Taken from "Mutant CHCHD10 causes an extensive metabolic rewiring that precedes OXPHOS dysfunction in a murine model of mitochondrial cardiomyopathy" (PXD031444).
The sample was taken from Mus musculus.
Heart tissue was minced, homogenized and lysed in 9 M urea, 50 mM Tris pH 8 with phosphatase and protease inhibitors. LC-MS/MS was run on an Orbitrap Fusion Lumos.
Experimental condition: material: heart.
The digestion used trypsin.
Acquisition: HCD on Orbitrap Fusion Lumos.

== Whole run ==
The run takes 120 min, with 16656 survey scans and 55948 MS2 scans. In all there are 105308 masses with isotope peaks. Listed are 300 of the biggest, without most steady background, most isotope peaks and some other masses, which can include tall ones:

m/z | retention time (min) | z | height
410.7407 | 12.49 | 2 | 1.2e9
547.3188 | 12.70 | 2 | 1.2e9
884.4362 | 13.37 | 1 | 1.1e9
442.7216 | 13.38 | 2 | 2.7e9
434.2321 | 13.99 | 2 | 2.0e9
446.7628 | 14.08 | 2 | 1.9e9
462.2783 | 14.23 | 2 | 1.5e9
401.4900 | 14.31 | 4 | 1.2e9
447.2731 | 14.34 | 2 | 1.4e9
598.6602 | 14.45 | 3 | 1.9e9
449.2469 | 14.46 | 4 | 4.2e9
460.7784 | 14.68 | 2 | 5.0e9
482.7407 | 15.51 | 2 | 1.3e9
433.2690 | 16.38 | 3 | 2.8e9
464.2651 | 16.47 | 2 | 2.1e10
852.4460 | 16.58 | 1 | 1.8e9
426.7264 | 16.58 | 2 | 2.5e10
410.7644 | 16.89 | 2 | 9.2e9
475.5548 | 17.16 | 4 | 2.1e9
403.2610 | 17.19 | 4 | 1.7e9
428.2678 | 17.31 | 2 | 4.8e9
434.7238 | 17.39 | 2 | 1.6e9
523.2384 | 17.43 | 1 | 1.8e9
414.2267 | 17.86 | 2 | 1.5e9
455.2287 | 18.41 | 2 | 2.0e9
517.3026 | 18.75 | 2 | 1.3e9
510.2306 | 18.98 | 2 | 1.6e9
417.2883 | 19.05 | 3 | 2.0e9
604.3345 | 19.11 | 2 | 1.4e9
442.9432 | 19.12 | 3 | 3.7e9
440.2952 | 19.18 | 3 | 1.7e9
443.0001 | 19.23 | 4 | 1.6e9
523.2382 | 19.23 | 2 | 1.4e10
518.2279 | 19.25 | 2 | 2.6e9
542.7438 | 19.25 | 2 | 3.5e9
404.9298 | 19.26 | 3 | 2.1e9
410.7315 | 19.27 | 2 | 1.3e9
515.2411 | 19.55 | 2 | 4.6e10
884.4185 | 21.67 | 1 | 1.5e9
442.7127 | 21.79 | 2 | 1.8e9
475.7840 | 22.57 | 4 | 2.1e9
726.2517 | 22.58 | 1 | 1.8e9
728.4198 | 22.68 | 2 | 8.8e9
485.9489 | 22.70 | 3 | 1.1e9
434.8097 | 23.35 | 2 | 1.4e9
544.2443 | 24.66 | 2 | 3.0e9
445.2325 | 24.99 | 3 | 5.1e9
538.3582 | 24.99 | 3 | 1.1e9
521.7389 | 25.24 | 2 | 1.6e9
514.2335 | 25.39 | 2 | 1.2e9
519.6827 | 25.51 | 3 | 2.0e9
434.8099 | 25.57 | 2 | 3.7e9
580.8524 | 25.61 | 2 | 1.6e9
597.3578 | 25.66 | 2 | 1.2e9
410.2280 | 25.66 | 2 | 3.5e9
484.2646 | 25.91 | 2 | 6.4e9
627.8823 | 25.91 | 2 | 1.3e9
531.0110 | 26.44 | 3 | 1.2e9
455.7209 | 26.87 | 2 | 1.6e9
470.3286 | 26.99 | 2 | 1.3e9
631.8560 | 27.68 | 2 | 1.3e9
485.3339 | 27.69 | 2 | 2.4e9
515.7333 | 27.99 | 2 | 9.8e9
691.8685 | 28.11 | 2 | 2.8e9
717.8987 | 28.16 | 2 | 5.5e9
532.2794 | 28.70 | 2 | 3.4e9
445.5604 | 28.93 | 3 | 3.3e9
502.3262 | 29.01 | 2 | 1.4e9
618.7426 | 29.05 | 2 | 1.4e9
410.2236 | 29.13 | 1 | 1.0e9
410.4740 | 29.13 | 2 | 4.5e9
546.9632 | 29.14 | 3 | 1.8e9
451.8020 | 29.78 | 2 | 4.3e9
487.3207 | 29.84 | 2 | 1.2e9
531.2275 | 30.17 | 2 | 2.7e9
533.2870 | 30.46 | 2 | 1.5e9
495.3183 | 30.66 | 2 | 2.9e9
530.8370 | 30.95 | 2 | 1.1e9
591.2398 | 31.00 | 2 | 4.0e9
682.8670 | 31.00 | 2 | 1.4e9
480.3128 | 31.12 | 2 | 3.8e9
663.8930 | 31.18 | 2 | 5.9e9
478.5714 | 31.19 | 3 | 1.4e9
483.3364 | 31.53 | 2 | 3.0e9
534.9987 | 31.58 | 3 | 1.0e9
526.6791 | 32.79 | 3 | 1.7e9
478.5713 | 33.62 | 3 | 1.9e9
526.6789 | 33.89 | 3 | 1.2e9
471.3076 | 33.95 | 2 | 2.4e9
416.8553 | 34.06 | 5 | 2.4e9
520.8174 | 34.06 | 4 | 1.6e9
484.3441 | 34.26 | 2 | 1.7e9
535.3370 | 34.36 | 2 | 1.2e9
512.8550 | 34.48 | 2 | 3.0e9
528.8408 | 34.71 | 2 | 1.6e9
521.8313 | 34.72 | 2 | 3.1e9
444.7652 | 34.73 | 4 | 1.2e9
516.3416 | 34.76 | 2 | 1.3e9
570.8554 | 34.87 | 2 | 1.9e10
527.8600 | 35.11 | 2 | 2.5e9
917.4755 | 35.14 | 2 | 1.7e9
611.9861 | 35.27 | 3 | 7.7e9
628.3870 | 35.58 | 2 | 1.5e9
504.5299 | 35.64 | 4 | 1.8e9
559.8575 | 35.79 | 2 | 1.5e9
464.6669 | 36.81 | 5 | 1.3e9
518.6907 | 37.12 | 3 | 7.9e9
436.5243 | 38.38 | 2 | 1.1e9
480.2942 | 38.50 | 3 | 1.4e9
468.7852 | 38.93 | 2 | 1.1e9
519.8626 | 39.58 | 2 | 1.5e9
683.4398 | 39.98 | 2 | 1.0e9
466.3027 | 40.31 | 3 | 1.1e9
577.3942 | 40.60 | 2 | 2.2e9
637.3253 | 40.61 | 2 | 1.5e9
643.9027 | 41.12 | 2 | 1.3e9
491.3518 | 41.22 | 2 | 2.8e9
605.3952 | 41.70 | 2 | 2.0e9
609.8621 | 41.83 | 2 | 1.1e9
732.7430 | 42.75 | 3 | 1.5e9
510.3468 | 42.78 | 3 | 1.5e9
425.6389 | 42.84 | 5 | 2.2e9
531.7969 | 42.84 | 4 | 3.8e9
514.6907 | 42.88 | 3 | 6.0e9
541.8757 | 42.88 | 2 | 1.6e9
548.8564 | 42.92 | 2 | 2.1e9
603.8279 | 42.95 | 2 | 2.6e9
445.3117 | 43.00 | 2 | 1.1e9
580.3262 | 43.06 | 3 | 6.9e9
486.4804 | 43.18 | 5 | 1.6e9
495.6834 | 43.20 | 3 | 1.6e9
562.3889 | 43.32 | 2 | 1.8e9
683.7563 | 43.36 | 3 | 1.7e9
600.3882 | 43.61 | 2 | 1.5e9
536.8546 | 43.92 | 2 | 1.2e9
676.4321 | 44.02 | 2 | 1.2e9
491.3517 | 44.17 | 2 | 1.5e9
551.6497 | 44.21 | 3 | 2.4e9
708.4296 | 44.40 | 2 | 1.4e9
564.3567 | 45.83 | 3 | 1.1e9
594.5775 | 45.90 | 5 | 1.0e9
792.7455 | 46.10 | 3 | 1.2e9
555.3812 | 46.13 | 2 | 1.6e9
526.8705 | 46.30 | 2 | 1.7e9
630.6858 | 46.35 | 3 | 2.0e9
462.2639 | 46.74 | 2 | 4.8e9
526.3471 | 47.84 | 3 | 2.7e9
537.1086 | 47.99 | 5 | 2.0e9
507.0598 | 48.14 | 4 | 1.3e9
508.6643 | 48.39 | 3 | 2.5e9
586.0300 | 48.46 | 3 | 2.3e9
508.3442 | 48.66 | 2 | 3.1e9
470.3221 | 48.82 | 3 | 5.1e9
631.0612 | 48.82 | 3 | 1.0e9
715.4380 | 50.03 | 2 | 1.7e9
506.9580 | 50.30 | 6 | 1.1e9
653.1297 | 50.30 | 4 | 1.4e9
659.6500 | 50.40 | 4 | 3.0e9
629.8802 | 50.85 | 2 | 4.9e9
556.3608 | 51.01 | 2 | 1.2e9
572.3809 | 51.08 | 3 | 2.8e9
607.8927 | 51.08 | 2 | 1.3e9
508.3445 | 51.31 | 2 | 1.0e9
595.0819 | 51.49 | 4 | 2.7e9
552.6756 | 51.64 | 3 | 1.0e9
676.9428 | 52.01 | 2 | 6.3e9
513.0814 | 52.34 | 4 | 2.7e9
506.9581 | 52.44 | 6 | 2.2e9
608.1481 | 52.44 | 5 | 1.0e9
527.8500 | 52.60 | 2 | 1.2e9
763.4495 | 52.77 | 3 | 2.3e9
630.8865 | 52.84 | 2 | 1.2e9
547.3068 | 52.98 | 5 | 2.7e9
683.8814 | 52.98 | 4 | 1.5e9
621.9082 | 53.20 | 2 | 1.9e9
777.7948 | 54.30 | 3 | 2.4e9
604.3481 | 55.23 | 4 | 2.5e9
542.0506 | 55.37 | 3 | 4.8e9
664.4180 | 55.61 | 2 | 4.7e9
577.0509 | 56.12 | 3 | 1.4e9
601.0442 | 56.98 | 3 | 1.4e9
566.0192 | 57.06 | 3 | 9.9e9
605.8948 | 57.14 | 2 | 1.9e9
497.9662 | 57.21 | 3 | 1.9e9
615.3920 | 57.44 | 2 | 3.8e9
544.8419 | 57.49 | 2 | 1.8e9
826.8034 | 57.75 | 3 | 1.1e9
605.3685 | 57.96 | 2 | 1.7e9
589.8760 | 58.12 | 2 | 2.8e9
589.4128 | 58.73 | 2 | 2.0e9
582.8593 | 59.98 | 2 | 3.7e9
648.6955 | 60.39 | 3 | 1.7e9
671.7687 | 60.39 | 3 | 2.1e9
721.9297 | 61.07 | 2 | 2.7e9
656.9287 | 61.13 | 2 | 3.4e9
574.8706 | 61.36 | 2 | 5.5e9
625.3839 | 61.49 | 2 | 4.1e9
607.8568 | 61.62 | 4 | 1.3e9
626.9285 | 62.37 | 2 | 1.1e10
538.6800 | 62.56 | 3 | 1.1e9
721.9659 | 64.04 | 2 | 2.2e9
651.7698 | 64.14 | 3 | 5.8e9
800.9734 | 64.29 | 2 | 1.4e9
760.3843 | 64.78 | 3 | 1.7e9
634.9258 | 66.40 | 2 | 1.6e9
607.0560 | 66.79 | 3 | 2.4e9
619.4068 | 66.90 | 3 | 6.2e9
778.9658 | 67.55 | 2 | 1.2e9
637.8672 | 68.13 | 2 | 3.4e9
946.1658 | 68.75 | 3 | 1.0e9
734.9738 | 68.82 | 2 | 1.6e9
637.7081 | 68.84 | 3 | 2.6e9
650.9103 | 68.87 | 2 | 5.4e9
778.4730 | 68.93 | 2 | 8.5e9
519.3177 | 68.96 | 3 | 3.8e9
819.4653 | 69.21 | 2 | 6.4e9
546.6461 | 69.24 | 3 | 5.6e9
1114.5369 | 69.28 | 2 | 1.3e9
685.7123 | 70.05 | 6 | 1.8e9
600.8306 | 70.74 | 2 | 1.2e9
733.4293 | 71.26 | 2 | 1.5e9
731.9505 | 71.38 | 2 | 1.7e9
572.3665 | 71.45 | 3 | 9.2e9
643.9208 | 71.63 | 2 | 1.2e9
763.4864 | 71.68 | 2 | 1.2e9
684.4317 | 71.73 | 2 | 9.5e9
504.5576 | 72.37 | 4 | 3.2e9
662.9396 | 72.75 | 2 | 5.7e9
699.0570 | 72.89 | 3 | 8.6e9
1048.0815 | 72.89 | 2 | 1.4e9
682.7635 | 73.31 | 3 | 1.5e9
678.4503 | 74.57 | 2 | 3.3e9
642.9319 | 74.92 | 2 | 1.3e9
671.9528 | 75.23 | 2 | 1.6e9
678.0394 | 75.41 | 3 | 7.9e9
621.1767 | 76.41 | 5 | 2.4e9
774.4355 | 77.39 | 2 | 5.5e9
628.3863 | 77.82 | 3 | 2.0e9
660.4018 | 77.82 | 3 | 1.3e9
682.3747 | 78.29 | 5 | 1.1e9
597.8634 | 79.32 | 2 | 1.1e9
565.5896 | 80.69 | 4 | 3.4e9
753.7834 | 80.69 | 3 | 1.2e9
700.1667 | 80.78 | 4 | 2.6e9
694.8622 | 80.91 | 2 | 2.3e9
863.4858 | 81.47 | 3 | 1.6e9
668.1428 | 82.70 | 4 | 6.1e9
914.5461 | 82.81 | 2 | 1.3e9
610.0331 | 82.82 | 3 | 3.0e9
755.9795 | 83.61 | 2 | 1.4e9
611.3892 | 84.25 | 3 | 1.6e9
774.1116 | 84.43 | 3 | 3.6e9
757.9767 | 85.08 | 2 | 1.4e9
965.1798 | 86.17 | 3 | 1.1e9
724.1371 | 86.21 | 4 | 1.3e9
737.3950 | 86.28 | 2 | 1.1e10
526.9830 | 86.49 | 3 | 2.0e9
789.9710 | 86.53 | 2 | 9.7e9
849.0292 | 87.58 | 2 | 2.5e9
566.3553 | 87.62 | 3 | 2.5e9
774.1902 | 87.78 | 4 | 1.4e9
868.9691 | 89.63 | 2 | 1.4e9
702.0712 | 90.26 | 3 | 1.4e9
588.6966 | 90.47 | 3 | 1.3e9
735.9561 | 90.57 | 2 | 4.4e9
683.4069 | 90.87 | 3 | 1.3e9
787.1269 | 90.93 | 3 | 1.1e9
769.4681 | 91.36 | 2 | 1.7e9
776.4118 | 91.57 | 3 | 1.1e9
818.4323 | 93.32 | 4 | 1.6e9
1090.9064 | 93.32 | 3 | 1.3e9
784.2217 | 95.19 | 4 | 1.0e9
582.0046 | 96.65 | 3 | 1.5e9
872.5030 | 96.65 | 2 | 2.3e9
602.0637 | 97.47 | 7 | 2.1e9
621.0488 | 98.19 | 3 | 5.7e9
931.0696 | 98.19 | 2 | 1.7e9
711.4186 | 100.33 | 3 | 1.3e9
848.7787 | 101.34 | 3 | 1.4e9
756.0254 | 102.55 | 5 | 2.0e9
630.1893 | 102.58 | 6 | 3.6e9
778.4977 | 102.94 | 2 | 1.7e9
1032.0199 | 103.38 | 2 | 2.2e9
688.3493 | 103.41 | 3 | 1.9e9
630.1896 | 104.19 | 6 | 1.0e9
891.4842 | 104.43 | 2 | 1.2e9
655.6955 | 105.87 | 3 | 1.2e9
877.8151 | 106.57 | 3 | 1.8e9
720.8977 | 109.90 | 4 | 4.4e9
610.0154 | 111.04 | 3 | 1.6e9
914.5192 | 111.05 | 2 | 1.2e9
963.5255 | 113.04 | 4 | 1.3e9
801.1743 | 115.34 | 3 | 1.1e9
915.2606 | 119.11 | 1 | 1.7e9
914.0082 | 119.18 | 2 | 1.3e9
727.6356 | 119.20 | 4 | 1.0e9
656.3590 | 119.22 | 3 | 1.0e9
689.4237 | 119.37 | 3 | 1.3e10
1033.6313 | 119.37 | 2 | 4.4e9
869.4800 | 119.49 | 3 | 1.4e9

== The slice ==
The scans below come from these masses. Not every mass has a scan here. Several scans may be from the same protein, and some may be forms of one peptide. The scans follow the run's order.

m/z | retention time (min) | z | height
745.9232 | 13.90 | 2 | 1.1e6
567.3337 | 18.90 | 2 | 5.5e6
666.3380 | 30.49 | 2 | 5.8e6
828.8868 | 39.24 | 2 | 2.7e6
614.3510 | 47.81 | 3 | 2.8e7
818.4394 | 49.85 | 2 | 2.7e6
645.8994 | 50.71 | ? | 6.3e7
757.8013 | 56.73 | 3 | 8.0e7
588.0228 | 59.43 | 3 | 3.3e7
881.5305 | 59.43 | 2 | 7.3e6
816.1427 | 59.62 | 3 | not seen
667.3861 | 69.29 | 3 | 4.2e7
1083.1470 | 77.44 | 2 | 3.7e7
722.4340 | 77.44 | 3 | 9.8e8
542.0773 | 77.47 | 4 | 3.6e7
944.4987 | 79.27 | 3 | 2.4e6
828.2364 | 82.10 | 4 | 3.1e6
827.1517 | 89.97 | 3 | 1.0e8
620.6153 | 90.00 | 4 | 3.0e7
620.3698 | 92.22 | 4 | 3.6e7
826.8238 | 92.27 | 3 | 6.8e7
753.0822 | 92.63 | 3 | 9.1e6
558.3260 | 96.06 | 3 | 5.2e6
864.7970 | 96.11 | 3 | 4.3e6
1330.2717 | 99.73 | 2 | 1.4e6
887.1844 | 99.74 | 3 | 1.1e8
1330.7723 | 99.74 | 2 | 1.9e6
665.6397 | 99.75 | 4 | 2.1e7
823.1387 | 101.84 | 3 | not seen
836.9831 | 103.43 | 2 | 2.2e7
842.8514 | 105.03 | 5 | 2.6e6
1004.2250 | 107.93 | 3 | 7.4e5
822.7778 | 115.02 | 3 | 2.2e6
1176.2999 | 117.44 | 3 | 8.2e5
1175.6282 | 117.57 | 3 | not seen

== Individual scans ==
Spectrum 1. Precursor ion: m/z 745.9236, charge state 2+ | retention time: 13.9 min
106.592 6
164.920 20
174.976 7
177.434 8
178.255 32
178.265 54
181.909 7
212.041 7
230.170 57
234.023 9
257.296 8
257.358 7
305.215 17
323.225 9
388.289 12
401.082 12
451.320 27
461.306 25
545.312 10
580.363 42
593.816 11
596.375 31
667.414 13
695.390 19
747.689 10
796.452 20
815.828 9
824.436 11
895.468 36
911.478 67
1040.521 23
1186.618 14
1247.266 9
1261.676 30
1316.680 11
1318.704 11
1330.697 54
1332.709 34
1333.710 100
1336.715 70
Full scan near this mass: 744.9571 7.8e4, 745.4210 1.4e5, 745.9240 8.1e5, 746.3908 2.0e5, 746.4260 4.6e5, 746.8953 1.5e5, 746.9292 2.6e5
Match: YK[TMTpro]AEDEK[TMTpro] 98%
Fragment assignments:
- y1 +K[TMTpro], 451.320
- y2 +E, 580.363
- y3 +D, 695.390
- y4 +E, 824.436
- y5 +A, 895.468
- b2 +YK[TMTpro], 596.375
- b3 +A, 667.414
- b4 +E, 796.452
- b5 +D, 911.478
- b6 +E, 1040.521
- whole tag, 305.215

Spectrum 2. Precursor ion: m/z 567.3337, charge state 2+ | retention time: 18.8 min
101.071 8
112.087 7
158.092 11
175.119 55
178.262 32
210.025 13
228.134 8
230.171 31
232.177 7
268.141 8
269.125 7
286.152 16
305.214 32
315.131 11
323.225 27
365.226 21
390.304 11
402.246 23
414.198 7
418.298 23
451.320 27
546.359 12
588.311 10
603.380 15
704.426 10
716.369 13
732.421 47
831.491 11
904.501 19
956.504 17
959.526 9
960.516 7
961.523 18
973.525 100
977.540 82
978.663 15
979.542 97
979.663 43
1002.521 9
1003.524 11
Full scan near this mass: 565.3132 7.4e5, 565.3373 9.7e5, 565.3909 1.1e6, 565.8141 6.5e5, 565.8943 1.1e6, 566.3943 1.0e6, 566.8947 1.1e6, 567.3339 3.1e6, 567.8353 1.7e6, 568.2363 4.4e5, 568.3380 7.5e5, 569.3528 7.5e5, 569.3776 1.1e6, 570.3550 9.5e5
Match: [TMTpro]-LQGEVQR 99%
Fragment assignments:
- y1 +R, 175.119
- y3 +VQ, 402.246
- y5 +GE, 588.311
- y6 +Q, 716.369
- b1 +[TMTpro]-L, 418.298
- b2 +Q, 546.359
- b3 +G, 603.380
- b4 +E, 732.421
- b5 +V, 831.491
- y1-NH3, 158.092
- y2-NH3, 286.152
- a1, 390.304
- a4, 704.426
- internal-QGE, 315.131
- internal-QGEV, 414.198
- immonium Q, 101.071
- immonium R-NH3, 112.087
- whole tag, 305.214

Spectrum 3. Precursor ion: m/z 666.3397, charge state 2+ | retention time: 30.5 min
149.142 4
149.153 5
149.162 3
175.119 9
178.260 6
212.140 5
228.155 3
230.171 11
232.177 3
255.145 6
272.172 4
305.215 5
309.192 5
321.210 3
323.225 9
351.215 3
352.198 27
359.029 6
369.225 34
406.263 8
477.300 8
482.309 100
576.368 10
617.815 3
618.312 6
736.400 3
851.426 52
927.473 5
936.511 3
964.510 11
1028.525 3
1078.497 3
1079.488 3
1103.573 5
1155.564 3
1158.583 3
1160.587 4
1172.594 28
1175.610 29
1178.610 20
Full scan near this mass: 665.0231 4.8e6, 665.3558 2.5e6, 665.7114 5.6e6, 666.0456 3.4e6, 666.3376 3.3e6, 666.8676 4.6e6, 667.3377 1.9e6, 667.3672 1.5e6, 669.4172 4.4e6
Match: no reliable match
Part of the spectrum fits: [TMTpro]-TAVC[Carbamidomethyl]DIPPR/2 at m/z 666.87, with y1 175.119, y2 272.172, y3 369.225, b2 477.300, y4 482.309, b3 576.368, b4 736.400, b5 851.426, y8 927.473, b6 964.510

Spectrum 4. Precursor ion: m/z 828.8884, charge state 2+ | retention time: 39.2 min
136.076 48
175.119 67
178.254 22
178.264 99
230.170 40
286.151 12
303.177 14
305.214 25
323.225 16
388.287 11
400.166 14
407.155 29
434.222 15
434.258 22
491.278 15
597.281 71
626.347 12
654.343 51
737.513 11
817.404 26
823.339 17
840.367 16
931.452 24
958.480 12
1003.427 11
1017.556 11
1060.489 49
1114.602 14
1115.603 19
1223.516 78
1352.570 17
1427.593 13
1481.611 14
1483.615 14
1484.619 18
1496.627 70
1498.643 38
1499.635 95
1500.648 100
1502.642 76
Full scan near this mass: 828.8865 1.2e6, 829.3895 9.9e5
Match: [TMTpro]-EGYYNEYMQR 99%
Fragment assignments:
- y1 +R, 175.119
- y2 +Q, 303.177
- y3 +M, 434.222
- y4 +Y, 597.281
- y6 +NE, 840.367
- y7 +Y, 1003.427
- y9 +GY, 1223.516
- b1 +[TMTpro]-E, 434.258
- b2 +G, 491.278
- b3 +Y, 654.343
- b4 +Y, 817.404
- b5 +N, 931.452
- b6 +E, 1060.489
- y2-NH3, 286.151
- y6-NH3, 823.339
- a3, 626.347
- internal-YNE, 407.155
- immonium Y, 136.076
- whole tag, 305.214

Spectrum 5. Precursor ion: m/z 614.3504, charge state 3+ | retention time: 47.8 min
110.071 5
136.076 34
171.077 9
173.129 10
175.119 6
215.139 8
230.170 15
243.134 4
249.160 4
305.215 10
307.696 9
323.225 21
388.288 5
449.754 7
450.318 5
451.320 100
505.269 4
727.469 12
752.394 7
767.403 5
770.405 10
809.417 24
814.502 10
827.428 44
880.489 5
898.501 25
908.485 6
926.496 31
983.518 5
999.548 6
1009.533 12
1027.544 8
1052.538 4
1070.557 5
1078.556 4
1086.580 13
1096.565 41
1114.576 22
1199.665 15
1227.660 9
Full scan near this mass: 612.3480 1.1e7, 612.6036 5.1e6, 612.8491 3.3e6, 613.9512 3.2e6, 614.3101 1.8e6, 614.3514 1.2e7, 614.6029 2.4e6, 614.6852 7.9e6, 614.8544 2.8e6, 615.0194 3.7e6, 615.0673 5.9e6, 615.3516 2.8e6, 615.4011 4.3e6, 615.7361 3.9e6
Match: ELIREEGVTSLYK[TMTpro] 99%
Fragment assignments:
- y1 +K[TMTpro], 451.320
- y2^2 +Y, 307.696
- y3 +L, 727.469
- y4 +S, 814.502
- b2 +EL, 243.134
- b6, 770.405
- b7 +G, 827.428
- b8 +V, 926.496
- b9 +T, 1027.544
- b10 +S, 1114.576
- b11 +L, 1227.660
- b6-H2O, 752.394
- b7-H2O, 809.417
- b8-H2O, 908.485
- b9-H2O, 1009.533
- b9-H2O^2, 505.269
- b10-H2O, 1096.565
- a2, 215.139
- a8, 898.501
- a9, 999.548
- a10, 1086.580
- a11, 1199.665
- immonium Y, 136.076
- whole tag, 305.215

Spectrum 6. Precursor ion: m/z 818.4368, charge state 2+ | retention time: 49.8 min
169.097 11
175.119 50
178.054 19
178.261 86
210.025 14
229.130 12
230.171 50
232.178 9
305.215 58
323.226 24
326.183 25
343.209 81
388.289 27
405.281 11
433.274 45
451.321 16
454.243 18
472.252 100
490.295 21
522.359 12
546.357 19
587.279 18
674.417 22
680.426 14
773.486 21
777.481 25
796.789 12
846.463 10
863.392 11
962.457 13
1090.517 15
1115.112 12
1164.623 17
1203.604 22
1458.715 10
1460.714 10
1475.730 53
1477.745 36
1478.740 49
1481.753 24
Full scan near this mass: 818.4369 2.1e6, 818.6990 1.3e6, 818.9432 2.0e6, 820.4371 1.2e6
Match: [TMTpro]-QIQVFEDEPAR 99%
Fragment assignments:
- y1 +R, 175.119
- y3 +PA, 343.209
- y4 +E, 472.252
- y5 +D, 587.279
- y7 +FE, 863.392
- y8 +V, 962.457
- y9 +Q, 1090.517
- y10 +I, 1203.604
- b1 +[TMTpro]-Q, 433.274
- b2 +I, 546.357
- b3 +Q, 674.417
- b4 +V, 773.486
- b7 +FED, 1164.623
- y2-NH3, 229.130
- y3-NH3, 326.183
- y4-H2O, 454.243
- a1, 405.281
- internal-PA, 169.097
- whole tag, 305.215

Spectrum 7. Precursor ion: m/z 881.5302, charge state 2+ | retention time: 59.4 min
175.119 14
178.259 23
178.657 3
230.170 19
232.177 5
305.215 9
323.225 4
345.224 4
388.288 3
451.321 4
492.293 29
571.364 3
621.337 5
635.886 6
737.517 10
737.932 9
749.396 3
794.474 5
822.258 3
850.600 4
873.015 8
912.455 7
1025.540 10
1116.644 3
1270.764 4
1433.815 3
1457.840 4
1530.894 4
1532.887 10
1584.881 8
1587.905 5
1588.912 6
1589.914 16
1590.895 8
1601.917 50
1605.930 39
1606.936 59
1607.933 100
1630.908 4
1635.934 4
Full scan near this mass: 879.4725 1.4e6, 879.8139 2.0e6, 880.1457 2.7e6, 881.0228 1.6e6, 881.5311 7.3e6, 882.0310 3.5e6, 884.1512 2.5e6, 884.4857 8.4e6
Match: [TMTpro]-K[TMTpro]LYQEFGIR 99%
Fragment assignments:
- y1 +R, 175.119
- y3 +GI, 345.224
- y4 +F, 492.293
- y5 +E, 621.337
- y6 +Q, 749.396
- y7 +Y, 912.455
- y8 +L, 1025.540
- b1 +[TMTpro]-K[TMTpro], 737.517
- b2 +L, 850.600
- b4^2 +YQ, 571.364
- b5 +E, 1270.764
- b5^2, 635.886
- b7^2 +FG, 737.932
- b8^2 +I, 794.474
- b7-NH3, 1457.840
- precursor-NH3^2, 873.015
- whole tag, 305.215

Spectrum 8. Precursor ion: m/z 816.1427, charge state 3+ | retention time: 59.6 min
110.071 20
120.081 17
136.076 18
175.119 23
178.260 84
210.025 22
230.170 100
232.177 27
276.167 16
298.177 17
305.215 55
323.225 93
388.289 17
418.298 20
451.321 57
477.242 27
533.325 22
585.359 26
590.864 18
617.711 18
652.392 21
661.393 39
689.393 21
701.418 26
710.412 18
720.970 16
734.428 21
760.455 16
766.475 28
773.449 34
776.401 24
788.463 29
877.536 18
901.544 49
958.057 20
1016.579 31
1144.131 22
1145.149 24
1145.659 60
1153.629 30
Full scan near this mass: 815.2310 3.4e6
Match: [TMTpro]-LDK[TMTpro]SQIHDIVLVGGSTR 90%
Fragment assignments:
- y1 +R, 175.119
- y2 +T, 276.167
- y5 +GGS, 477.242
- y7 +LV, 689.393
- y8 +V, 788.463
- y9 +I, 901.544
- y10 +D, 1016.579
- y11 +H, 1153.629
- b1 +[TMTpro]-L, 418.298
- b2 +D, 533.325
- b5^2 +K[TMTpro]SQ, 590.864
- b8^2 +IHD, 773.449
- immonium H, 110.071
- whole tag, 305.215

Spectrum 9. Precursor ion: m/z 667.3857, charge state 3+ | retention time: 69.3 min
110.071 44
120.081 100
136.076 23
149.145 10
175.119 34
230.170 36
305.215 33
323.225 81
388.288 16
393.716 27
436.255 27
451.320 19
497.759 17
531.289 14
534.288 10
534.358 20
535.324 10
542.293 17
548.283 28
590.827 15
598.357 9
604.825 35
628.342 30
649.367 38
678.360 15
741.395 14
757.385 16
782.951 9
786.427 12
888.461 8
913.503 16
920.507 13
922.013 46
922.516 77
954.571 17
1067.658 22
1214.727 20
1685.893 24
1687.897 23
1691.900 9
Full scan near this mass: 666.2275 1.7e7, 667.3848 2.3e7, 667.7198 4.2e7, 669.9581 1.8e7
Match: [TMTpro]-MVNHFIAEFK[TMTpro]R 99%
Fragment assignments:
- y1 +R, 175.119
- y5, 954.571
- y6 +I, 1067.658
- y7 +F, 1214.727
- y10^2 +VNH, 782.951
- b1 +[TMTpro]-M, 436.255
- b2 +V, 535.324
- b3 +N, 649.367
- b4 +H, 786.427
- b4^2, 393.716
- immonium H, 110.071
- immonium F, 120.081
- whole tag, 305.215

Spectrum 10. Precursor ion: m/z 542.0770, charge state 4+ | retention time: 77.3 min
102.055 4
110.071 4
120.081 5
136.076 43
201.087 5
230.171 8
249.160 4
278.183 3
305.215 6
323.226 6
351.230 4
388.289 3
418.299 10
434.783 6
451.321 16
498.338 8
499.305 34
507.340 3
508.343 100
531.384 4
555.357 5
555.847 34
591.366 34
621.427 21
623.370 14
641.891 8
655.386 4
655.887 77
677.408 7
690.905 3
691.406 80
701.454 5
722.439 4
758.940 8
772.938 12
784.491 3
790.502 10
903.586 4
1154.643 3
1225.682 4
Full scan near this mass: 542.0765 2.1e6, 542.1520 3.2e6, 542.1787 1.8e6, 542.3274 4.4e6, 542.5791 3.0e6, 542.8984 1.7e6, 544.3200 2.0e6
Match: [TMTpro]-MK[TMTpro]EIAEAYLGK[TMTpro] 99%
Fragment assignments:
- y1 +K[TMTpro], 451.321
- y2 +G, 508.343
- y3 +L, 621.427
- y4 +Y, 784.491
- b2^2 +[TMTpro]-MK[TMTpro], 434.783
- b3^2 +E, 499.305
- b4^2 +I, 555.847
- b5^2 +A, 591.366
- b6^2 +E, 655.887
- b7^2 +A, 691.406
- b8^2 +Y, 772.938
- precursor^3, 722.439
- internal-AE, 201.087
- immonium E, 102.055
- immonium Y, 136.076
- whole tag, 305.215

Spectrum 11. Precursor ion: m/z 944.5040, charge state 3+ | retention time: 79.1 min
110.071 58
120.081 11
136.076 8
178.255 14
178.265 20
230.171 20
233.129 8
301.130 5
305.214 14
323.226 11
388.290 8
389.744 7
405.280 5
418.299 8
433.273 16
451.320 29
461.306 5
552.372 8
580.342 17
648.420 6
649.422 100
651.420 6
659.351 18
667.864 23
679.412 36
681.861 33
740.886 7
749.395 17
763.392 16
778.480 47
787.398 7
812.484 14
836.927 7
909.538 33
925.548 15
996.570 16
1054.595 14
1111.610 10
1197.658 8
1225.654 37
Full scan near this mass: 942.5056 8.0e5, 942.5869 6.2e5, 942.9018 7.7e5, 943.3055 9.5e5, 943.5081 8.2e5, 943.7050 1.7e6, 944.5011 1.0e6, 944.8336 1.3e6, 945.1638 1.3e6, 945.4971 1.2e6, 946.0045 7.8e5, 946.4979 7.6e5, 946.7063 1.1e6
Match: [TMTpro]-QFVVFEGNHYFYSPYPTK[TMTpro] 90%
Fragment assignments:
- y1 +K[TMTpro], 451.320
- y2 +T, 552.372
- y3 +P, 649.422
- y4 +Y, 812.484
- y5 +P, 909.538
- y6 +S, 996.570
- b1 +[TMTpro]-Q, 433.273
- b2 +F, 580.342
- b3 +V, 679.412
- b4 +V, 778.480
- b5 +F, 925.548
- b6 +E, 1054.595
- b7 +G, 1111.610
- b8 +N, 1225.654
- b9^2 +H, 681.861
- b10^2 +Y, 763.392
- b11^2 +F, 836.927
- a1, 405.280
- a3, 651.420
- a8, 1197.658
- internal-HY, 301.130
- immonium H, 110.071
- immonium F, 120.081
- immonium Y, 136.076
- whole tag, 305.214

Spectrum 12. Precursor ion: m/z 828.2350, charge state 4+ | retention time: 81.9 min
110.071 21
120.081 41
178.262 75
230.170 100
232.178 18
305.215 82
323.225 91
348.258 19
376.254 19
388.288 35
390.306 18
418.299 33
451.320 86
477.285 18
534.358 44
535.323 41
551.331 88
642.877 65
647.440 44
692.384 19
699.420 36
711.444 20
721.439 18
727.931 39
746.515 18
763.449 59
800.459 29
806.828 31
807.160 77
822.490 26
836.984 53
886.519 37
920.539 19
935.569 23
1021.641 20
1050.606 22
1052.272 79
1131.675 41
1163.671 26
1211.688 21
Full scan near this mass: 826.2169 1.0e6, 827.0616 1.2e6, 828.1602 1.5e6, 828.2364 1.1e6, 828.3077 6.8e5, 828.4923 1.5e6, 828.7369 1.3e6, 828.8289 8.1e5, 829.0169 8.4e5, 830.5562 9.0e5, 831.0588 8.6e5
Match: [TMTpro]-AMTK[TMTpro]DNNLLGK[TMTpro]FELTGIPPAPR[Methyl] 35%
Fragment assignments:
- y5, 551.331
- y7 +GI, 721.439
- y8 +T, 822.490
- y9 +L, 935.569
- y11 +FE, 1211.688
- b1 +[TMTpro]-A, 376.254
- b7^2, 692.384
- b17^3, 920.539
- a1, 348.258
- immonium F, 120.081
- whole tag, 305.215

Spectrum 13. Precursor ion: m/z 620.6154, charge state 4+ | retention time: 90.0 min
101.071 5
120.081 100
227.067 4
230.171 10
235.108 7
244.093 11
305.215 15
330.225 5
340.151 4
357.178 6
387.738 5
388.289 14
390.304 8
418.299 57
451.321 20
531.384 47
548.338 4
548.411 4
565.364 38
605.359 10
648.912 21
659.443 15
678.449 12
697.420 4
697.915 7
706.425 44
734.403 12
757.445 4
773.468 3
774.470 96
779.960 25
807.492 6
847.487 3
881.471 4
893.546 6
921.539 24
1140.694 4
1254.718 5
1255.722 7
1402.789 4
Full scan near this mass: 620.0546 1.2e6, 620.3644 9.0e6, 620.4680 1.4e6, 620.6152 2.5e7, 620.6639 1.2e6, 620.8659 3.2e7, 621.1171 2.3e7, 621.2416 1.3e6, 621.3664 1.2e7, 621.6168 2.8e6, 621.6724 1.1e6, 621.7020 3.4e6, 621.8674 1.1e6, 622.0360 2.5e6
Match: [TMTpro]-LLQDFFN[Deamidated]GK[TMTpro]ELNK[TMTpro] 99%
Fragment assignments:
- y1 +K[TMTpro], 451.321
- y2 +N, 565.364
- y3 +L, 678.449
- y4 +E, 807.492
- y6^2 +GK[TMTpro], 648.912
- y7^2 +N[Deamidated], 706.425
- y8^2 +F, 779.960
- b1 +[TMTpro]-L, 418.299
- b2 +L, 531.384
- b3 +Q, 659.443
- b4 +D, 774.470
- b5 +F, 921.539
- y2-NH3, 548.338
- y7-H2O^2, 697.420
- y7-NH3^2, 697.915
- b4-NH3, 757.445
- a1, 390.304
- a5, 893.546
- internal-QD, 244.093
- internal-LQD, 357.178
- internal-N[Deamidated]GK[TMTpro], 605.359
- internal-N[Deamidated]GK[TMTpro]E, 734.403
- immonium Q, 101.071
- immonium F, 120.081
- whole tag, 305.215

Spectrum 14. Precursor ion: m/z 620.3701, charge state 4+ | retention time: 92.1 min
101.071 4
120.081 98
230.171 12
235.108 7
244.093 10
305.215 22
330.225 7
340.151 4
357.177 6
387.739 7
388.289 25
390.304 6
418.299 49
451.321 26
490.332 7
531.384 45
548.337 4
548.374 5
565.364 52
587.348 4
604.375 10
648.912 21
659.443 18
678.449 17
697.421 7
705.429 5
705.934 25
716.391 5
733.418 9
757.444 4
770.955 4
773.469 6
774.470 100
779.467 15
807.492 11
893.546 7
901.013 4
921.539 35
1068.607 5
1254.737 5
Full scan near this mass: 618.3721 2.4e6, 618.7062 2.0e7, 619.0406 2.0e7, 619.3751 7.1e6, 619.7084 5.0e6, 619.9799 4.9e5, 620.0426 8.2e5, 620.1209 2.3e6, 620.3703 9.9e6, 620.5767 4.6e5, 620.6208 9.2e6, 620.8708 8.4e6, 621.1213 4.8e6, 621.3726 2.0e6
Relative to scan 13, the neutral mass is about 0.98 Da lighter. Recurring here: scan 13's b3, b4, b5, y1, y2, y3, y4 and y6^2. Shifted by that mass, divided by the ion's charge: scan 13's y7^2 to 705.934, y8^2 to 779.467.
Match: [TMTpro]-LLQDFFNGK[TMTpro]ELNK[TMTpro] 99%
Fragment assignments:
- y1 +K[TMTpro], 451.321
- y2 +N, 565.364
- y3 +L, 678.449
- y4 +E, 807.492
- y6^2 +GK[TMTpro], 648.912
- y7^2 +N, 705.934
- y8^2 +F, 779.467
- b1 +[TMTpro]-L, 418.299
- b2 +L, 531.384
- b3 +Q, 659.443
- b4 +D, 774.470
- b5 +F, 921.539
- b6 +F, 1068.607
- b10^2, 901.013
- y2-NH3, 548.337
- y7-NH3^2, 697.421
- y8-NH3^2, 770.955
- b4-NH3, 757.444
- a1, 390.304
- a5, 893.546
- internal-QD, 244.093
- internal-LQD, 357.177
- internal-GK[TMTpro], 490.332
- internal-NGK[TMTpro], 604.375
- internal-NGK[TMTpro]E, 733.418
- immonium Q, 101.071
- immonium F, 120.081
- whole tag, 305.215

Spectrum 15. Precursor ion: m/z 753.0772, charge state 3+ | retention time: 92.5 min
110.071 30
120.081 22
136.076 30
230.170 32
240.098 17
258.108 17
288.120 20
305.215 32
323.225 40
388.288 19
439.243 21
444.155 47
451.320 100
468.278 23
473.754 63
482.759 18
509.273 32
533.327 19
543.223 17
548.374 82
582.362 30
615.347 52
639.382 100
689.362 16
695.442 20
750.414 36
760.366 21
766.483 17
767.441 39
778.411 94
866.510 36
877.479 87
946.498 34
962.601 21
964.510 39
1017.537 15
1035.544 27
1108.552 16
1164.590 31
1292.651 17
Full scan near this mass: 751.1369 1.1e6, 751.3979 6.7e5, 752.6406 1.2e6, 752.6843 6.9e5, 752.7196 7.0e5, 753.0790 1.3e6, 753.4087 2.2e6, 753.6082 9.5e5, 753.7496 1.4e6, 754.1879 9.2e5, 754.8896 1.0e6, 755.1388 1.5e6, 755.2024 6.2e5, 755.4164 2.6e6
Match: [TMTpro]-YFYVSAEQVVQGMK[TMTpro] 99%
Fragment assignments:
- y1 +K[TMTpro], 451.320
- y2 +M, 582.362
- y3 +G, 639.382
- y4 +Q, 767.441
- y5 +V, 866.510
- b1 +[TMTpro]-Y, 468.278
- b2 +F, 615.347
- b3 +Y, 778.411
- b4 +V, 877.479
- b5 +S, 964.510
- b6 +A, 1035.544
- b7 +E, 1164.590
- b8 +Q, 1292.651
- b5-H2O, 946.498
- b6-H2O, 1017.537
- a3, 750.414
- internal-EQ-H2O, 240.098
- internal-EQ, 258.108
- internal-SAE, 288.120
- immonium F, 120.081
- immonium Y, 136.076
- whole tag, 305.215

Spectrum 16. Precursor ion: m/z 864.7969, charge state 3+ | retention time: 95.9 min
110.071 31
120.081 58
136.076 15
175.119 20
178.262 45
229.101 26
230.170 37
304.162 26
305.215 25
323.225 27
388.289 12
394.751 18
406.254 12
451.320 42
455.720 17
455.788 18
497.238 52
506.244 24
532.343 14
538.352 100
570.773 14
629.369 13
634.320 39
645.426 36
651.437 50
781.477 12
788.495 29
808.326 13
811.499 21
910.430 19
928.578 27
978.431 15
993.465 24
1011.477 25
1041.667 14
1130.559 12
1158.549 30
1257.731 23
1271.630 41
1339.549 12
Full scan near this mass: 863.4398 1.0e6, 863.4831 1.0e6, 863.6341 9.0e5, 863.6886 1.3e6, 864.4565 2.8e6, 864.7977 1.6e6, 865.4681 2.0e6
Match: [TMTpro]-LNLPSVLVLNSC[Carbamidomethyl]GITC[Carbamidomethyl]AGDER 90%
Fragment assignments:
- y1 +R, 175.119
- y2 +E, 304.162
- y7, 808.326
- y9 +GI, 978.431
- y12 +NSC[Carbamidomethyl], 1339.549
- b2 +[TMTpro]-LN, 532.343
- b3 +L, 645.426
- b6 +PSV, 928.578
- b7 +L, 1041.667
- b5-H2O, 811.499
- whole tag, 305.215

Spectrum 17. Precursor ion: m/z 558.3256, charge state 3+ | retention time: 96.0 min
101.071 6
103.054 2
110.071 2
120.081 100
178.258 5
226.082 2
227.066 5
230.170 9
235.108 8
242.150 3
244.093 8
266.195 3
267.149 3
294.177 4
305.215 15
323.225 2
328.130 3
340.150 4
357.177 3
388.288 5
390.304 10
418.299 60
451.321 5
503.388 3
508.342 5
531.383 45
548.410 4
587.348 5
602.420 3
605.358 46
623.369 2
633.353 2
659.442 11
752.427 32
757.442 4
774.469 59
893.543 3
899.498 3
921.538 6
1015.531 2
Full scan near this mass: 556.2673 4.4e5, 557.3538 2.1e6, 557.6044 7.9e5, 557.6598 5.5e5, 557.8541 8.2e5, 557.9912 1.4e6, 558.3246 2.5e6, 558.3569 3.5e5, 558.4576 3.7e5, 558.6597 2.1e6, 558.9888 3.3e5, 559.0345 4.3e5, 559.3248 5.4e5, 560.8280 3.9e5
Against scan 14, this peptide measures about 805.50 Da lighter. Recurring here: scan 14's b1, b2, b3, b4, b5 and y1.
Match: [TMTpro]-LLQDFFN[Ammonia-loss]GK[TMTpro] 75%
Fragment assignments:
- y1 +K[TMTpro], 451.321
- y2 +G, 508.342
- y3 +N[Ammonia-loss], 605.358
- y4 +F, 752.427
- y5 +F, 899.498
- b1 +[TMTpro]-L, 418.299
- b2 +L, 531.383
- b3 +Q, 659.442
- b4 +D, 774.469
- b5 +F, 921.538
- y3-H2O, 587.348
- b4-NH3, 757.442
- a1, 390.304
- a2, 503.388
- a5, 893.543
- internal-LQ, 242.150
- internal-QD, 244.093
- internal-LQD, 357.177
- immonium Q, 101.071
- immonium F, 120.081
- whole tag, 305.215

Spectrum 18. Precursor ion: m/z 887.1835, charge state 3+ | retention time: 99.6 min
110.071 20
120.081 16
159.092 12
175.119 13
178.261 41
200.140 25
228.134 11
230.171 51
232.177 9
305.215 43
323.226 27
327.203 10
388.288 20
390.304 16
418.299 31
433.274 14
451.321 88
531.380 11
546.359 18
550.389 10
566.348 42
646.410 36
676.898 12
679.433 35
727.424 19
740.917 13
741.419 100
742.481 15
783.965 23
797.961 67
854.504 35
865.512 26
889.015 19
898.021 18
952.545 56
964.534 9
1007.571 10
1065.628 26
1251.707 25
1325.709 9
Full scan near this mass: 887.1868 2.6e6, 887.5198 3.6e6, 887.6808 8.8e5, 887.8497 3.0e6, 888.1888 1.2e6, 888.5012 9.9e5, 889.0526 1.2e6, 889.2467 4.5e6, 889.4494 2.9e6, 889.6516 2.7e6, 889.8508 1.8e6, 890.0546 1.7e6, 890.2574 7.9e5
Match: [TMTpro]-ILDK[TMTpro]C[Carbamidomethyl]NEIISWLDK[TMTpro] 99%
Fragment assignments:
- y1 +K[TMTpro], 451.321
- y2 +D, 566.348
- y3 +L, 679.433
- y4 +W, 865.512
- y5 +S, 952.545
- y6 +I, 1065.628
- y11^2, 1007.571
- b1 +[TMTpro]-I, 418.299
- b2 +L, 531.380
- b3 +D, 646.410
- b6^2 +K[TMTpro]C[Carbamidomethyl]N, 676.898
- b7^2 +E, 741.419
- b8^2 +I, 797.961
- b9^2 +I, 854.504
- b10^2 +S, 898.021
- b10-H2O^2, 889.015
- a1, 390.304
- immonium W, 159.092
- whole tag, 305.215

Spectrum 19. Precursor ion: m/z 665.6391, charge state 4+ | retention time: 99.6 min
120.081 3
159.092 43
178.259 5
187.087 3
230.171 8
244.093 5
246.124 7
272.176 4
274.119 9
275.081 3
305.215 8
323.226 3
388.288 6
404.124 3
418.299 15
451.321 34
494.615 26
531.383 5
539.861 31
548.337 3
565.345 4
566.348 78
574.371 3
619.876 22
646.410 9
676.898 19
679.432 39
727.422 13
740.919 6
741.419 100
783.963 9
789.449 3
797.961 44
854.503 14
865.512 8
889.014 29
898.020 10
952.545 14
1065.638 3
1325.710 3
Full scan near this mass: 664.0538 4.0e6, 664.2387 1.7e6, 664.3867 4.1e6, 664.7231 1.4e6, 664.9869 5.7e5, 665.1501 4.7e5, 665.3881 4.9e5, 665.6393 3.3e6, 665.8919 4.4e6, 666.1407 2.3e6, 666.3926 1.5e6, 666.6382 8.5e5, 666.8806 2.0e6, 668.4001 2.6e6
The same neutral mass as scan 18, at another charge and at about the same time. Recurring here: that scan's b9^2, b10^2, y1, y2, y3, y4, y5 and y6.
Match: [TMTpro]-ILDK[TMTpro]C[Carbamidomethyl]NEIISWLDK[TMTpro] 99%
Fragment assignments:
- y1 +K[TMTpro], 451.321
- y2 +D, 566.348
- y3 +L, 679.432
- y4 +W, 865.512
- y5 +S, 952.545
- y6 +I, 1065.638
- b1 +[TMTpro]-I, 418.299
- b2 +L, 531.383
- b3 +D, 646.410
- b4^2 +K[TMTpro], 539.861
- b5^2 +C[Carbamidomethyl], 619.876
- b6^2 +N, 676.898
- b7^2 +E, 741.419
- b8^2 +I, 797.961
- b9^2 +I, 854.503
- b10^2 +S, 898.020
- y2-H2O, 548.337
- b8-NH3^2, 789.449
- b10-H2O^2, 889.014
- internal-NE, 244.093
- internal-SW-CO, 246.124
- internal-SW, 274.119
- internal-C[Carbamidomethyl]N, 275.081
- internal-C[Carbamidomethyl]NE, 404.124
- immonium W, 159.092
- whole tag, 305.215

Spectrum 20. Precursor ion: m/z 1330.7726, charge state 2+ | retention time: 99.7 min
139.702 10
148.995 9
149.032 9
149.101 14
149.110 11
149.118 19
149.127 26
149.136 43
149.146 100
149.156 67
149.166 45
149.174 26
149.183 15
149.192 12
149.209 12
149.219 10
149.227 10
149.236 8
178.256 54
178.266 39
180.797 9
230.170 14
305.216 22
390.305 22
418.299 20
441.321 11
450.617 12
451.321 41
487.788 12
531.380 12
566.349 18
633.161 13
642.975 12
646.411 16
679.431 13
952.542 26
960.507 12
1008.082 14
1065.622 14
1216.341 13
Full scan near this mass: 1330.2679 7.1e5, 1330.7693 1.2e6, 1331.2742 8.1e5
Match: [TMTpro]-ILDK[TMTpro]C[Carbamidomethyl]NEIISWLDK[TMTpro] via the M+1 peak 98%
Fragment assignments:
- y1 +K[TMTpro], 451.321
- y2 +D, 566.349
- y3 +L, 679.431
- y5 +SW, 952.542
- y6 +I, 1065.622
- b1 +[TMTpro]-I, 418.299
- b2 +L, 531.380
- b3 +D, 646.411
- a1, 390.305
- whole tag, 305.216

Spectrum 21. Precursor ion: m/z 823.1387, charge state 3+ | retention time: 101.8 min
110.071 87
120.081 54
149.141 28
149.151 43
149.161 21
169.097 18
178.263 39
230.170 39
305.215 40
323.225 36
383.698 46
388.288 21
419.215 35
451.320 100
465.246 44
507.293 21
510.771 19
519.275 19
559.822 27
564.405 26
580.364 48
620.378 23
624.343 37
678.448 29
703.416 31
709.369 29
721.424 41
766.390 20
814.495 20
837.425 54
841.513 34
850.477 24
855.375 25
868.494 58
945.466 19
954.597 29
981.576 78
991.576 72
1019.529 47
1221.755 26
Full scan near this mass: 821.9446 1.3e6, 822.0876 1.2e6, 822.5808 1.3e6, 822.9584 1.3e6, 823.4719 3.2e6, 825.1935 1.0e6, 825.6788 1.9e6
Match: [TMTpro]-C[Carbamidomethyl]PFGALSIVNLPSNLEK[TMTpro] 90%
Fragment assignments:
- y1 +K[TMTpro], 451.320
- y2 +E, 580.364
- y6, 991.576
- b1 +[TMTpro]-C[Carbamidomethyl], 465.246
- b3 +PF, 709.369
- b4 +G, 766.390
- b5 +A, 837.425
- b7-H2O, 1019.529
- immonium F, 120.081
- whole tag, 305.215

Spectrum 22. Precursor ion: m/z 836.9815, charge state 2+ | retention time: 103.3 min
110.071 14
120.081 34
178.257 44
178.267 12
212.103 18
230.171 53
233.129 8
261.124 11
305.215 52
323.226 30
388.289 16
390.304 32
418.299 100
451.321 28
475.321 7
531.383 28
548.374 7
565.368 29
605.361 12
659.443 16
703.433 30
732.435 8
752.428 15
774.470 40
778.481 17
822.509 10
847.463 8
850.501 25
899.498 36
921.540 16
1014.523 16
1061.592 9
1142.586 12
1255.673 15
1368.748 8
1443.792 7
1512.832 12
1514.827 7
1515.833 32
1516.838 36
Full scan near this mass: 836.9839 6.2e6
Compared with scan 14, this peptide measures about 805.50 Da lighter. Shared peaks include scan 14's b1, b2, b3, b4, b5 and y1.
Match: [TMTpro]-LLQDFFN[Ammonia-loss]GK[TMTpro] 70%
Fragment assignments:
- y1 +K[TMTpro], 451.321
- y3 +N[Ammonia-loss]G, 605.361
- y4 +F, 752.428
- y5 +F, 899.498
- y6 +D, 1014.523
- y7 +Q, 1142.586
- y8 +L, 1255.673
- b1 +[TMTpro]-L, 418.299
- b2 +L, 531.383
- b3 +Q, 659.443
- b4 +D, 774.470
- b5 +F, 921.540
- a1, 390.304
- immonium F, 120.081
- whole tag, 305.215

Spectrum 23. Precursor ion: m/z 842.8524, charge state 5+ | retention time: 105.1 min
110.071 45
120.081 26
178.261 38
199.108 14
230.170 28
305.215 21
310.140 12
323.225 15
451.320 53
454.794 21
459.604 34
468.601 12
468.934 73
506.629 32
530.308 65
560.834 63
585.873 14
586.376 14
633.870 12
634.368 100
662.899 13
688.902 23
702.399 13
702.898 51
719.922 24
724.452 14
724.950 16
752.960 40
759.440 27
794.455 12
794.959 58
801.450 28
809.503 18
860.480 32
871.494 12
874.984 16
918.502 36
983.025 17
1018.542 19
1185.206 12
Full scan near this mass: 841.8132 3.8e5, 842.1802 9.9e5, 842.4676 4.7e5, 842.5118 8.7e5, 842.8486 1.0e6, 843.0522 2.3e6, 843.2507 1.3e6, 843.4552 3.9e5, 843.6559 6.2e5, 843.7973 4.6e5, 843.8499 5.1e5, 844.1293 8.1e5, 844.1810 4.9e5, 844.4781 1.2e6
Match: [TMTpro]-GNK[TMTpro]PDFHLAMPTEQAESFYNSFLEQLRK[TMTpro] 99%
Fragment assignments:
- y1 +K[TMTpro], 451.320
- y8^2, 662.899
- y9^2 +N, 719.922
- y10^2 +Y, 801.450
- y11^2 +F, 874.984
- y12^2 +S, 918.502
- y13^2 +E, 983.025
- y14^2 +A, 1018.542
- b3^2 +[TMTpro]-GNK[TMTpro], 454.794
- b5^2 +PD, 560.834
- b6^2 +F, 634.368
- b7^2 +H, 702.898
- b7^3, 468.934
- b8^2 +L, 759.440
- b8^3, 506.629
- b9^2 +A, 794.959
- b9^3, 530.308
- b10^2 +M, 860.480
- internal-PT, 199.108
- immonium H, 110.071
- immonium F, 120.081
- whole tag, 305.215

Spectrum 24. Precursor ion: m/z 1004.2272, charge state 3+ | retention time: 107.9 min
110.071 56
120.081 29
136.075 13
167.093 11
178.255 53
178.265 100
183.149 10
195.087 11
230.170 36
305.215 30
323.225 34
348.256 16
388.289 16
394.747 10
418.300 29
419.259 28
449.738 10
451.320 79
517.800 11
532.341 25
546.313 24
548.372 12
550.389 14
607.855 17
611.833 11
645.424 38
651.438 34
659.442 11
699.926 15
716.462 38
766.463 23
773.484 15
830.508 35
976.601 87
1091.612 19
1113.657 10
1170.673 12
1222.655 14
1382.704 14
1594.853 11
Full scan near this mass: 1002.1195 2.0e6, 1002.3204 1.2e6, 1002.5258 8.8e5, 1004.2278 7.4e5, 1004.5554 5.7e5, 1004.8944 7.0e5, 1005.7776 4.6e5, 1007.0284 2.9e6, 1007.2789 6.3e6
Match: [TMTpro]-NLLAGGFGGMC[Carbamidomethyl]LVFVGHPLDTVK[TMTpro] 99%
Fragment assignments:
- y1 +K[TMTpro], 451.320
- y2 +V, 550.389
- y3 +T, 651.438
- y4 +D, 766.463
- y6 +PL, 976.601
- y7 +H, 1113.657
- y8 +G, 1170.673
- b1 +[TMTpro]-N, 419.259
- b2 +L, 532.341
- b3 +L, 645.424
- b4 +A, 716.462
- b5 +G, 773.484
- b6 +G, 830.508
- b9 +FGG, 1091.612
- b10 +M, 1222.655
- b11 +C[Carbamidomethyl], 1382.704
- b13 +LV, 1594.853
- internal-GH-CO, 167.093
- internal-GH, 195.087
- immonium H, 110.071
- immonium F, 120.081
- whole tag, 305.215

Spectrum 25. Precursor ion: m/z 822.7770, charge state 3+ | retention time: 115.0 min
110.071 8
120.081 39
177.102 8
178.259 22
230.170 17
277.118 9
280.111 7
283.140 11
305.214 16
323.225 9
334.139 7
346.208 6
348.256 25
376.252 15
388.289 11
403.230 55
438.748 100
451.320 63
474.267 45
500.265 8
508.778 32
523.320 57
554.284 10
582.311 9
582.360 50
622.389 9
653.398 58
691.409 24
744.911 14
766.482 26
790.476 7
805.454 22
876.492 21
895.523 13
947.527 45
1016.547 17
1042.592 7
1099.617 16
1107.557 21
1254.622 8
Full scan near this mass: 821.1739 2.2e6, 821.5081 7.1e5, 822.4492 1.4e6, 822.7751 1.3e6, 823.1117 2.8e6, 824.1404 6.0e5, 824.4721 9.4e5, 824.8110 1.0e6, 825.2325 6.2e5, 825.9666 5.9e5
Match: [TMTpro]-AFPANAAC[Carbamidomethyl]FLGFEIAMK[TMTpro] 99%
Fragment assignments:
- y1 +K[TMTpro], 451.320
- y2 +M, 582.360
- y3 +A, 653.398
- y4 +I, 766.482
- y5 +E, 895.523
- y6 +F, 1042.592
- y7 +G, 1099.617
- b1 +[TMTpro]-A, 376.252
- b2 +F, 523.320
- b4 +PA, 691.409
- b5 +N, 805.454
- b6 +A, 876.492
- b7 +A, 947.527
- b8 +C[Carbamidomethyl], 1107.557
- b9 +F, 1254.622
- a1, 348.256
- internal-FE, 277.118
- internal-PAN, 283.140
- internal-GFE, 334.139
- immonium F, 120.081
- whole tag, 305.214

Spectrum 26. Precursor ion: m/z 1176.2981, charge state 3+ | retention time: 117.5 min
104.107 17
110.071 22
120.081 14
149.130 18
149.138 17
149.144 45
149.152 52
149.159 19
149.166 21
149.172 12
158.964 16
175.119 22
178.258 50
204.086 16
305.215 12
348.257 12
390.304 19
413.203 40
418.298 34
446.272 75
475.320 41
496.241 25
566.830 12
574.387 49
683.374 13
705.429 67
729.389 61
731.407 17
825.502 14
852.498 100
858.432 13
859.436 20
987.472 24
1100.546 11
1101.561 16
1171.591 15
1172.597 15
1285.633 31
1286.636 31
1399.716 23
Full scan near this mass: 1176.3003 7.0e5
Match: [TMTpro]-LGVMFPSLDTLVLANNHLNAIEEPADSLAR via the M+2 peak 45%; or [TMTpro]-LGVMFPSLDTLVLANNHLN[Deamidated]AIEEPADSLAR via the M+1 peak 30%; or [TMTpro]-LGVMFPSLDTLVLANN[Deamidated]HLNAIEEPADSLAR via the M+1 peak 10%; or [TMTpro]-LGVMFPSLDTLVLAN[Deamidated]NHLNAIEEPADSLAR via the M+1 peak 10%
Either deamidation, or the instrument picked a heavier isotope.
Fragment assignments for the first candidate:
- y1 +R, 175.119
- y4 +SLA, 446.272
- y7 +PAD, 729.389
- y8 +E, 858.432
- y9 +E, 987.472
- y11 +AI, 1171.591
- y12 +N, 1285.633
- b1 +[TMTpro]-L, 418.298
- b2 +G, 475.320
- b3 +V, 574.387
- b4 +M, 705.429
- b5 +F, 852.498
- a1, 390.304
- internal-PSLD, 413.203
- immonium H, 110.071
- immonium F, 120.081
- whole tag, 305.215
- y8 M+1, 859.436
- y11 M+1, 1172.597
- y12 M+1, 1286.636

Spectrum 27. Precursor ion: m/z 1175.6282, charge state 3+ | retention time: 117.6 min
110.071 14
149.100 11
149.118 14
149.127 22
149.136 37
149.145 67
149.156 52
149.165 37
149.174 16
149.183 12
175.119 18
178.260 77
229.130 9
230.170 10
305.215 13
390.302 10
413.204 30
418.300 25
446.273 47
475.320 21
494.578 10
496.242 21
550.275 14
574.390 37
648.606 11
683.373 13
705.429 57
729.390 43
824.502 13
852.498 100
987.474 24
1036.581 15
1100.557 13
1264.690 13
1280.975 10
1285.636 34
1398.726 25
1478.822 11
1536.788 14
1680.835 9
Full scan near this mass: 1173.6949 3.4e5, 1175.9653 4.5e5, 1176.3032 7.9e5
Match: [TMTpro]-LGVMFPSLDTLVLANNHLNAIEEPADSLAR 99%
Fragment assignments:
- y1 +R, 175.119
- y4 +SLA, 446.273
- y7 +PAD, 729.390
- y9 +EE, 987.474
- y10 +I, 1100.557
- y12 +NA, 1285.636
- y13 +L, 1398.726
- b1 +[TMTpro]-L, 418.300
- b2 +G, 475.320
- b3 +V, 574.390
- b4 +M, 705.429
- b5 +F, 852.498
- b7 +PS, 1036.581
- b9 +LD, 1264.690
- b11 +TL, 1478.822
- y2-NH3, 229.130
- a1, 390.302
- a5, 824.502
- internal-PSLD, 413.204
- immonium H, 110.071
- whole tag, 305.215

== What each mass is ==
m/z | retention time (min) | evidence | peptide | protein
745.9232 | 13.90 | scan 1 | YK[TMTpro]AEDEK[TMTpro] | Hspa8
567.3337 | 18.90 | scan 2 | [TMTpro]-LQGEVQR | Vapb
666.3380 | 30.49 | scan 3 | unlabelled | -
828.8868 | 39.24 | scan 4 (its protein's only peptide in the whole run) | [TMTpro]-EGYYNEYMQR | Phospho1 (rests on one peptide)
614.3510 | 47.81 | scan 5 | ELIREEGVTSLYK[TMTpro] | Slc25a20
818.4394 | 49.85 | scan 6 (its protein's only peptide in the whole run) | [TMTpro]-QIQVFEDEPAR | Il1rap (rests on one peptide)
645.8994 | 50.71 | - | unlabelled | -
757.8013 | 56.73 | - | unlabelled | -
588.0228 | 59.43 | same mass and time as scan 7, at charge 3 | [TMTpro]-K[TMTpro]LYQEFGIR | Slc25a20
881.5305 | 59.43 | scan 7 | [TMTpro]-K[TMTpro]LYQEFGIR | Slc25a20
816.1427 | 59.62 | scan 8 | [TMTpro]-LDK[TMTpro]SQIHDIVLVGGSTR | Hspa8
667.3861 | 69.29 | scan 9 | [TMTpro]-MVNHFIAEFK[TMTpro]R | Hspa8
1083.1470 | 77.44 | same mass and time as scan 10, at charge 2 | [TMTpro]-MK[TMTpro]EIAEAYLGK[TMTpro] | Hspa8
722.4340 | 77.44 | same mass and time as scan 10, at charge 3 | [TMTpro]-MK[TMTpro]EIAEAYLGK[TMTpro] | Hspa8
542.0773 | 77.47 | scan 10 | [TMTpro]-MK[TMTpro]EIAEAYLGK[TMTpro] | Hspa8
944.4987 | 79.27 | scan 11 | [TMTpro]-QFVVFEGNHYFYSPYPTK[TMTpro] | Rpn1
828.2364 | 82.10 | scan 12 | [TMTpro]-AMTK[TMTpro]DNNLLGK[TMTpro]FELTGIPPAPR[Methyl] (only a guess) | Hspa8, if the peptide is right
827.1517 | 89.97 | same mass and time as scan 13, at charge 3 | [TMTpro]-LLQDFFN[Deamidated]GK[TMTpro]ELNK[TMTpro] | Hspa8 (or a close relative)
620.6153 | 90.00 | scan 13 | [TMTpro]-LLQDFFN[Deamidated]GK[TMTpro]ELNK[TMTpro] | Hspa8 (or a close relative)
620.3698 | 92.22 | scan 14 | [TMTpro]-LLQDFFNGK[TMTpro]ELNK[TMTpro] | Hspa8 (or a close relative)
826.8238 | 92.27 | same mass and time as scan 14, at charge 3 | [TMTpro]-LLQDFFNGK[TMTpro]ELNK[TMTpro] | Hspa8 (or a close relative)
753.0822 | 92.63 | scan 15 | [TMTpro]-YFYVSAEQVVQGMK[TMTpro] | Txndc12
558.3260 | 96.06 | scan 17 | [TMTpro]-LLQDFFN[Ammonia-loss]GK[TMTpro] (uncertain) | Hspa8 (or a close relative), if the peptide is right
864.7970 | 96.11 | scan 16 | [TMTpro]-LNLPSVLVLNSC[Carbamidomethyl]GITC[Carbamidomethyl]AGDER | Tbcel
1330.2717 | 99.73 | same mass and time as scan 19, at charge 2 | [TMTpro]-ILDK[TMTpro]C[Carbamidomethyl]NEIISWLDK[TMTpro] | Hspa8
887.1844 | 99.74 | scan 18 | [TMTpro]-ILDK[TMTpro]C[Carbamidomethyl]NEIISWLDK[TMTpro] | Hspa8
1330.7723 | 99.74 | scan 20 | [TMTpro]-ILDK[TMTpro]C[Carbamidomethyl]NEIISWLDK[TMTpro] via the M+1 peak | Hspa8
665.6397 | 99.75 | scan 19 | [TMTpro]-ILDK[TMTpro]C[Carbamidomethyl]NEIISWLDK[TMTpro] | Hspa8
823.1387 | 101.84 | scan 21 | [TMTpro]-C[Carbamidomethyl]PFGALSIVNLPSNLEK[TMTpro] | Abce1
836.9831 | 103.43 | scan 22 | [TMTpro]-LLQDFFN[Ammonia-loss]GK[TMTpro] (uncertain) | Hspa8 (or a close relative), if the peptide is right
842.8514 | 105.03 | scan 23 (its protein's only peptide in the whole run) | [TMTpro]-GNK[TMTpro]PDFHLAMPTEQAESFYNSFLEQLRK[TMTpro] | Dtd1 (rests on one peptide)
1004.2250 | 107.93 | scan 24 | [TMTpro]-NLLAGGFGGMC[Carbamidomethyl]LVFVGHPLDTVK[TMTpro] | Slc25a20
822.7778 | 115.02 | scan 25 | [TMTpro]-AFPANAAC[Carbamidomethyl]FLGFEIAMK[TMTpro] | Slc25a20
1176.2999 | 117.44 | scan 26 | [TMTpro]-LGVMFPSLDTLVLANNHLNAIEEPADSLAR via the M+2 peak (uncertain) | Tbcel
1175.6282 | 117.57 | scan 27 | [TMTpro]-LGVMFPSLDTLVLANNHLNAIEEPADSLAR | Tbcel

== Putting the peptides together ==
- Scans 1, 8, 9, 10, 13, 14, 18, 19 and 20: 6 peptides of Heat shock cognate 71 kDa protein (Hspa8, P63017). These scans cover residues 127-137, 237-247, 326-342, 349-361, 525-531 and 570-583 of its 646 residues. 1 of the peptides could also come from a close relative. Scans 12, 17 and 22 may belong here too.
- Scans 5, 7, 24 and 25: 4 peptides of Mitochondrial carnitine/acylcarnitine carrier protein (Slc25a20, Q9Z2Z6). These scans cover residues 13-35, 158-166, 255-267 and 276-292 of its 301 residues.
- Scans 16, 26 and 27: 2 peptides of Tubulin-specific chaperone cofactor E-like protein (Tbcel, Q8C5W3). These scans cover residues 47-67 and 195-224 of its 424 residues.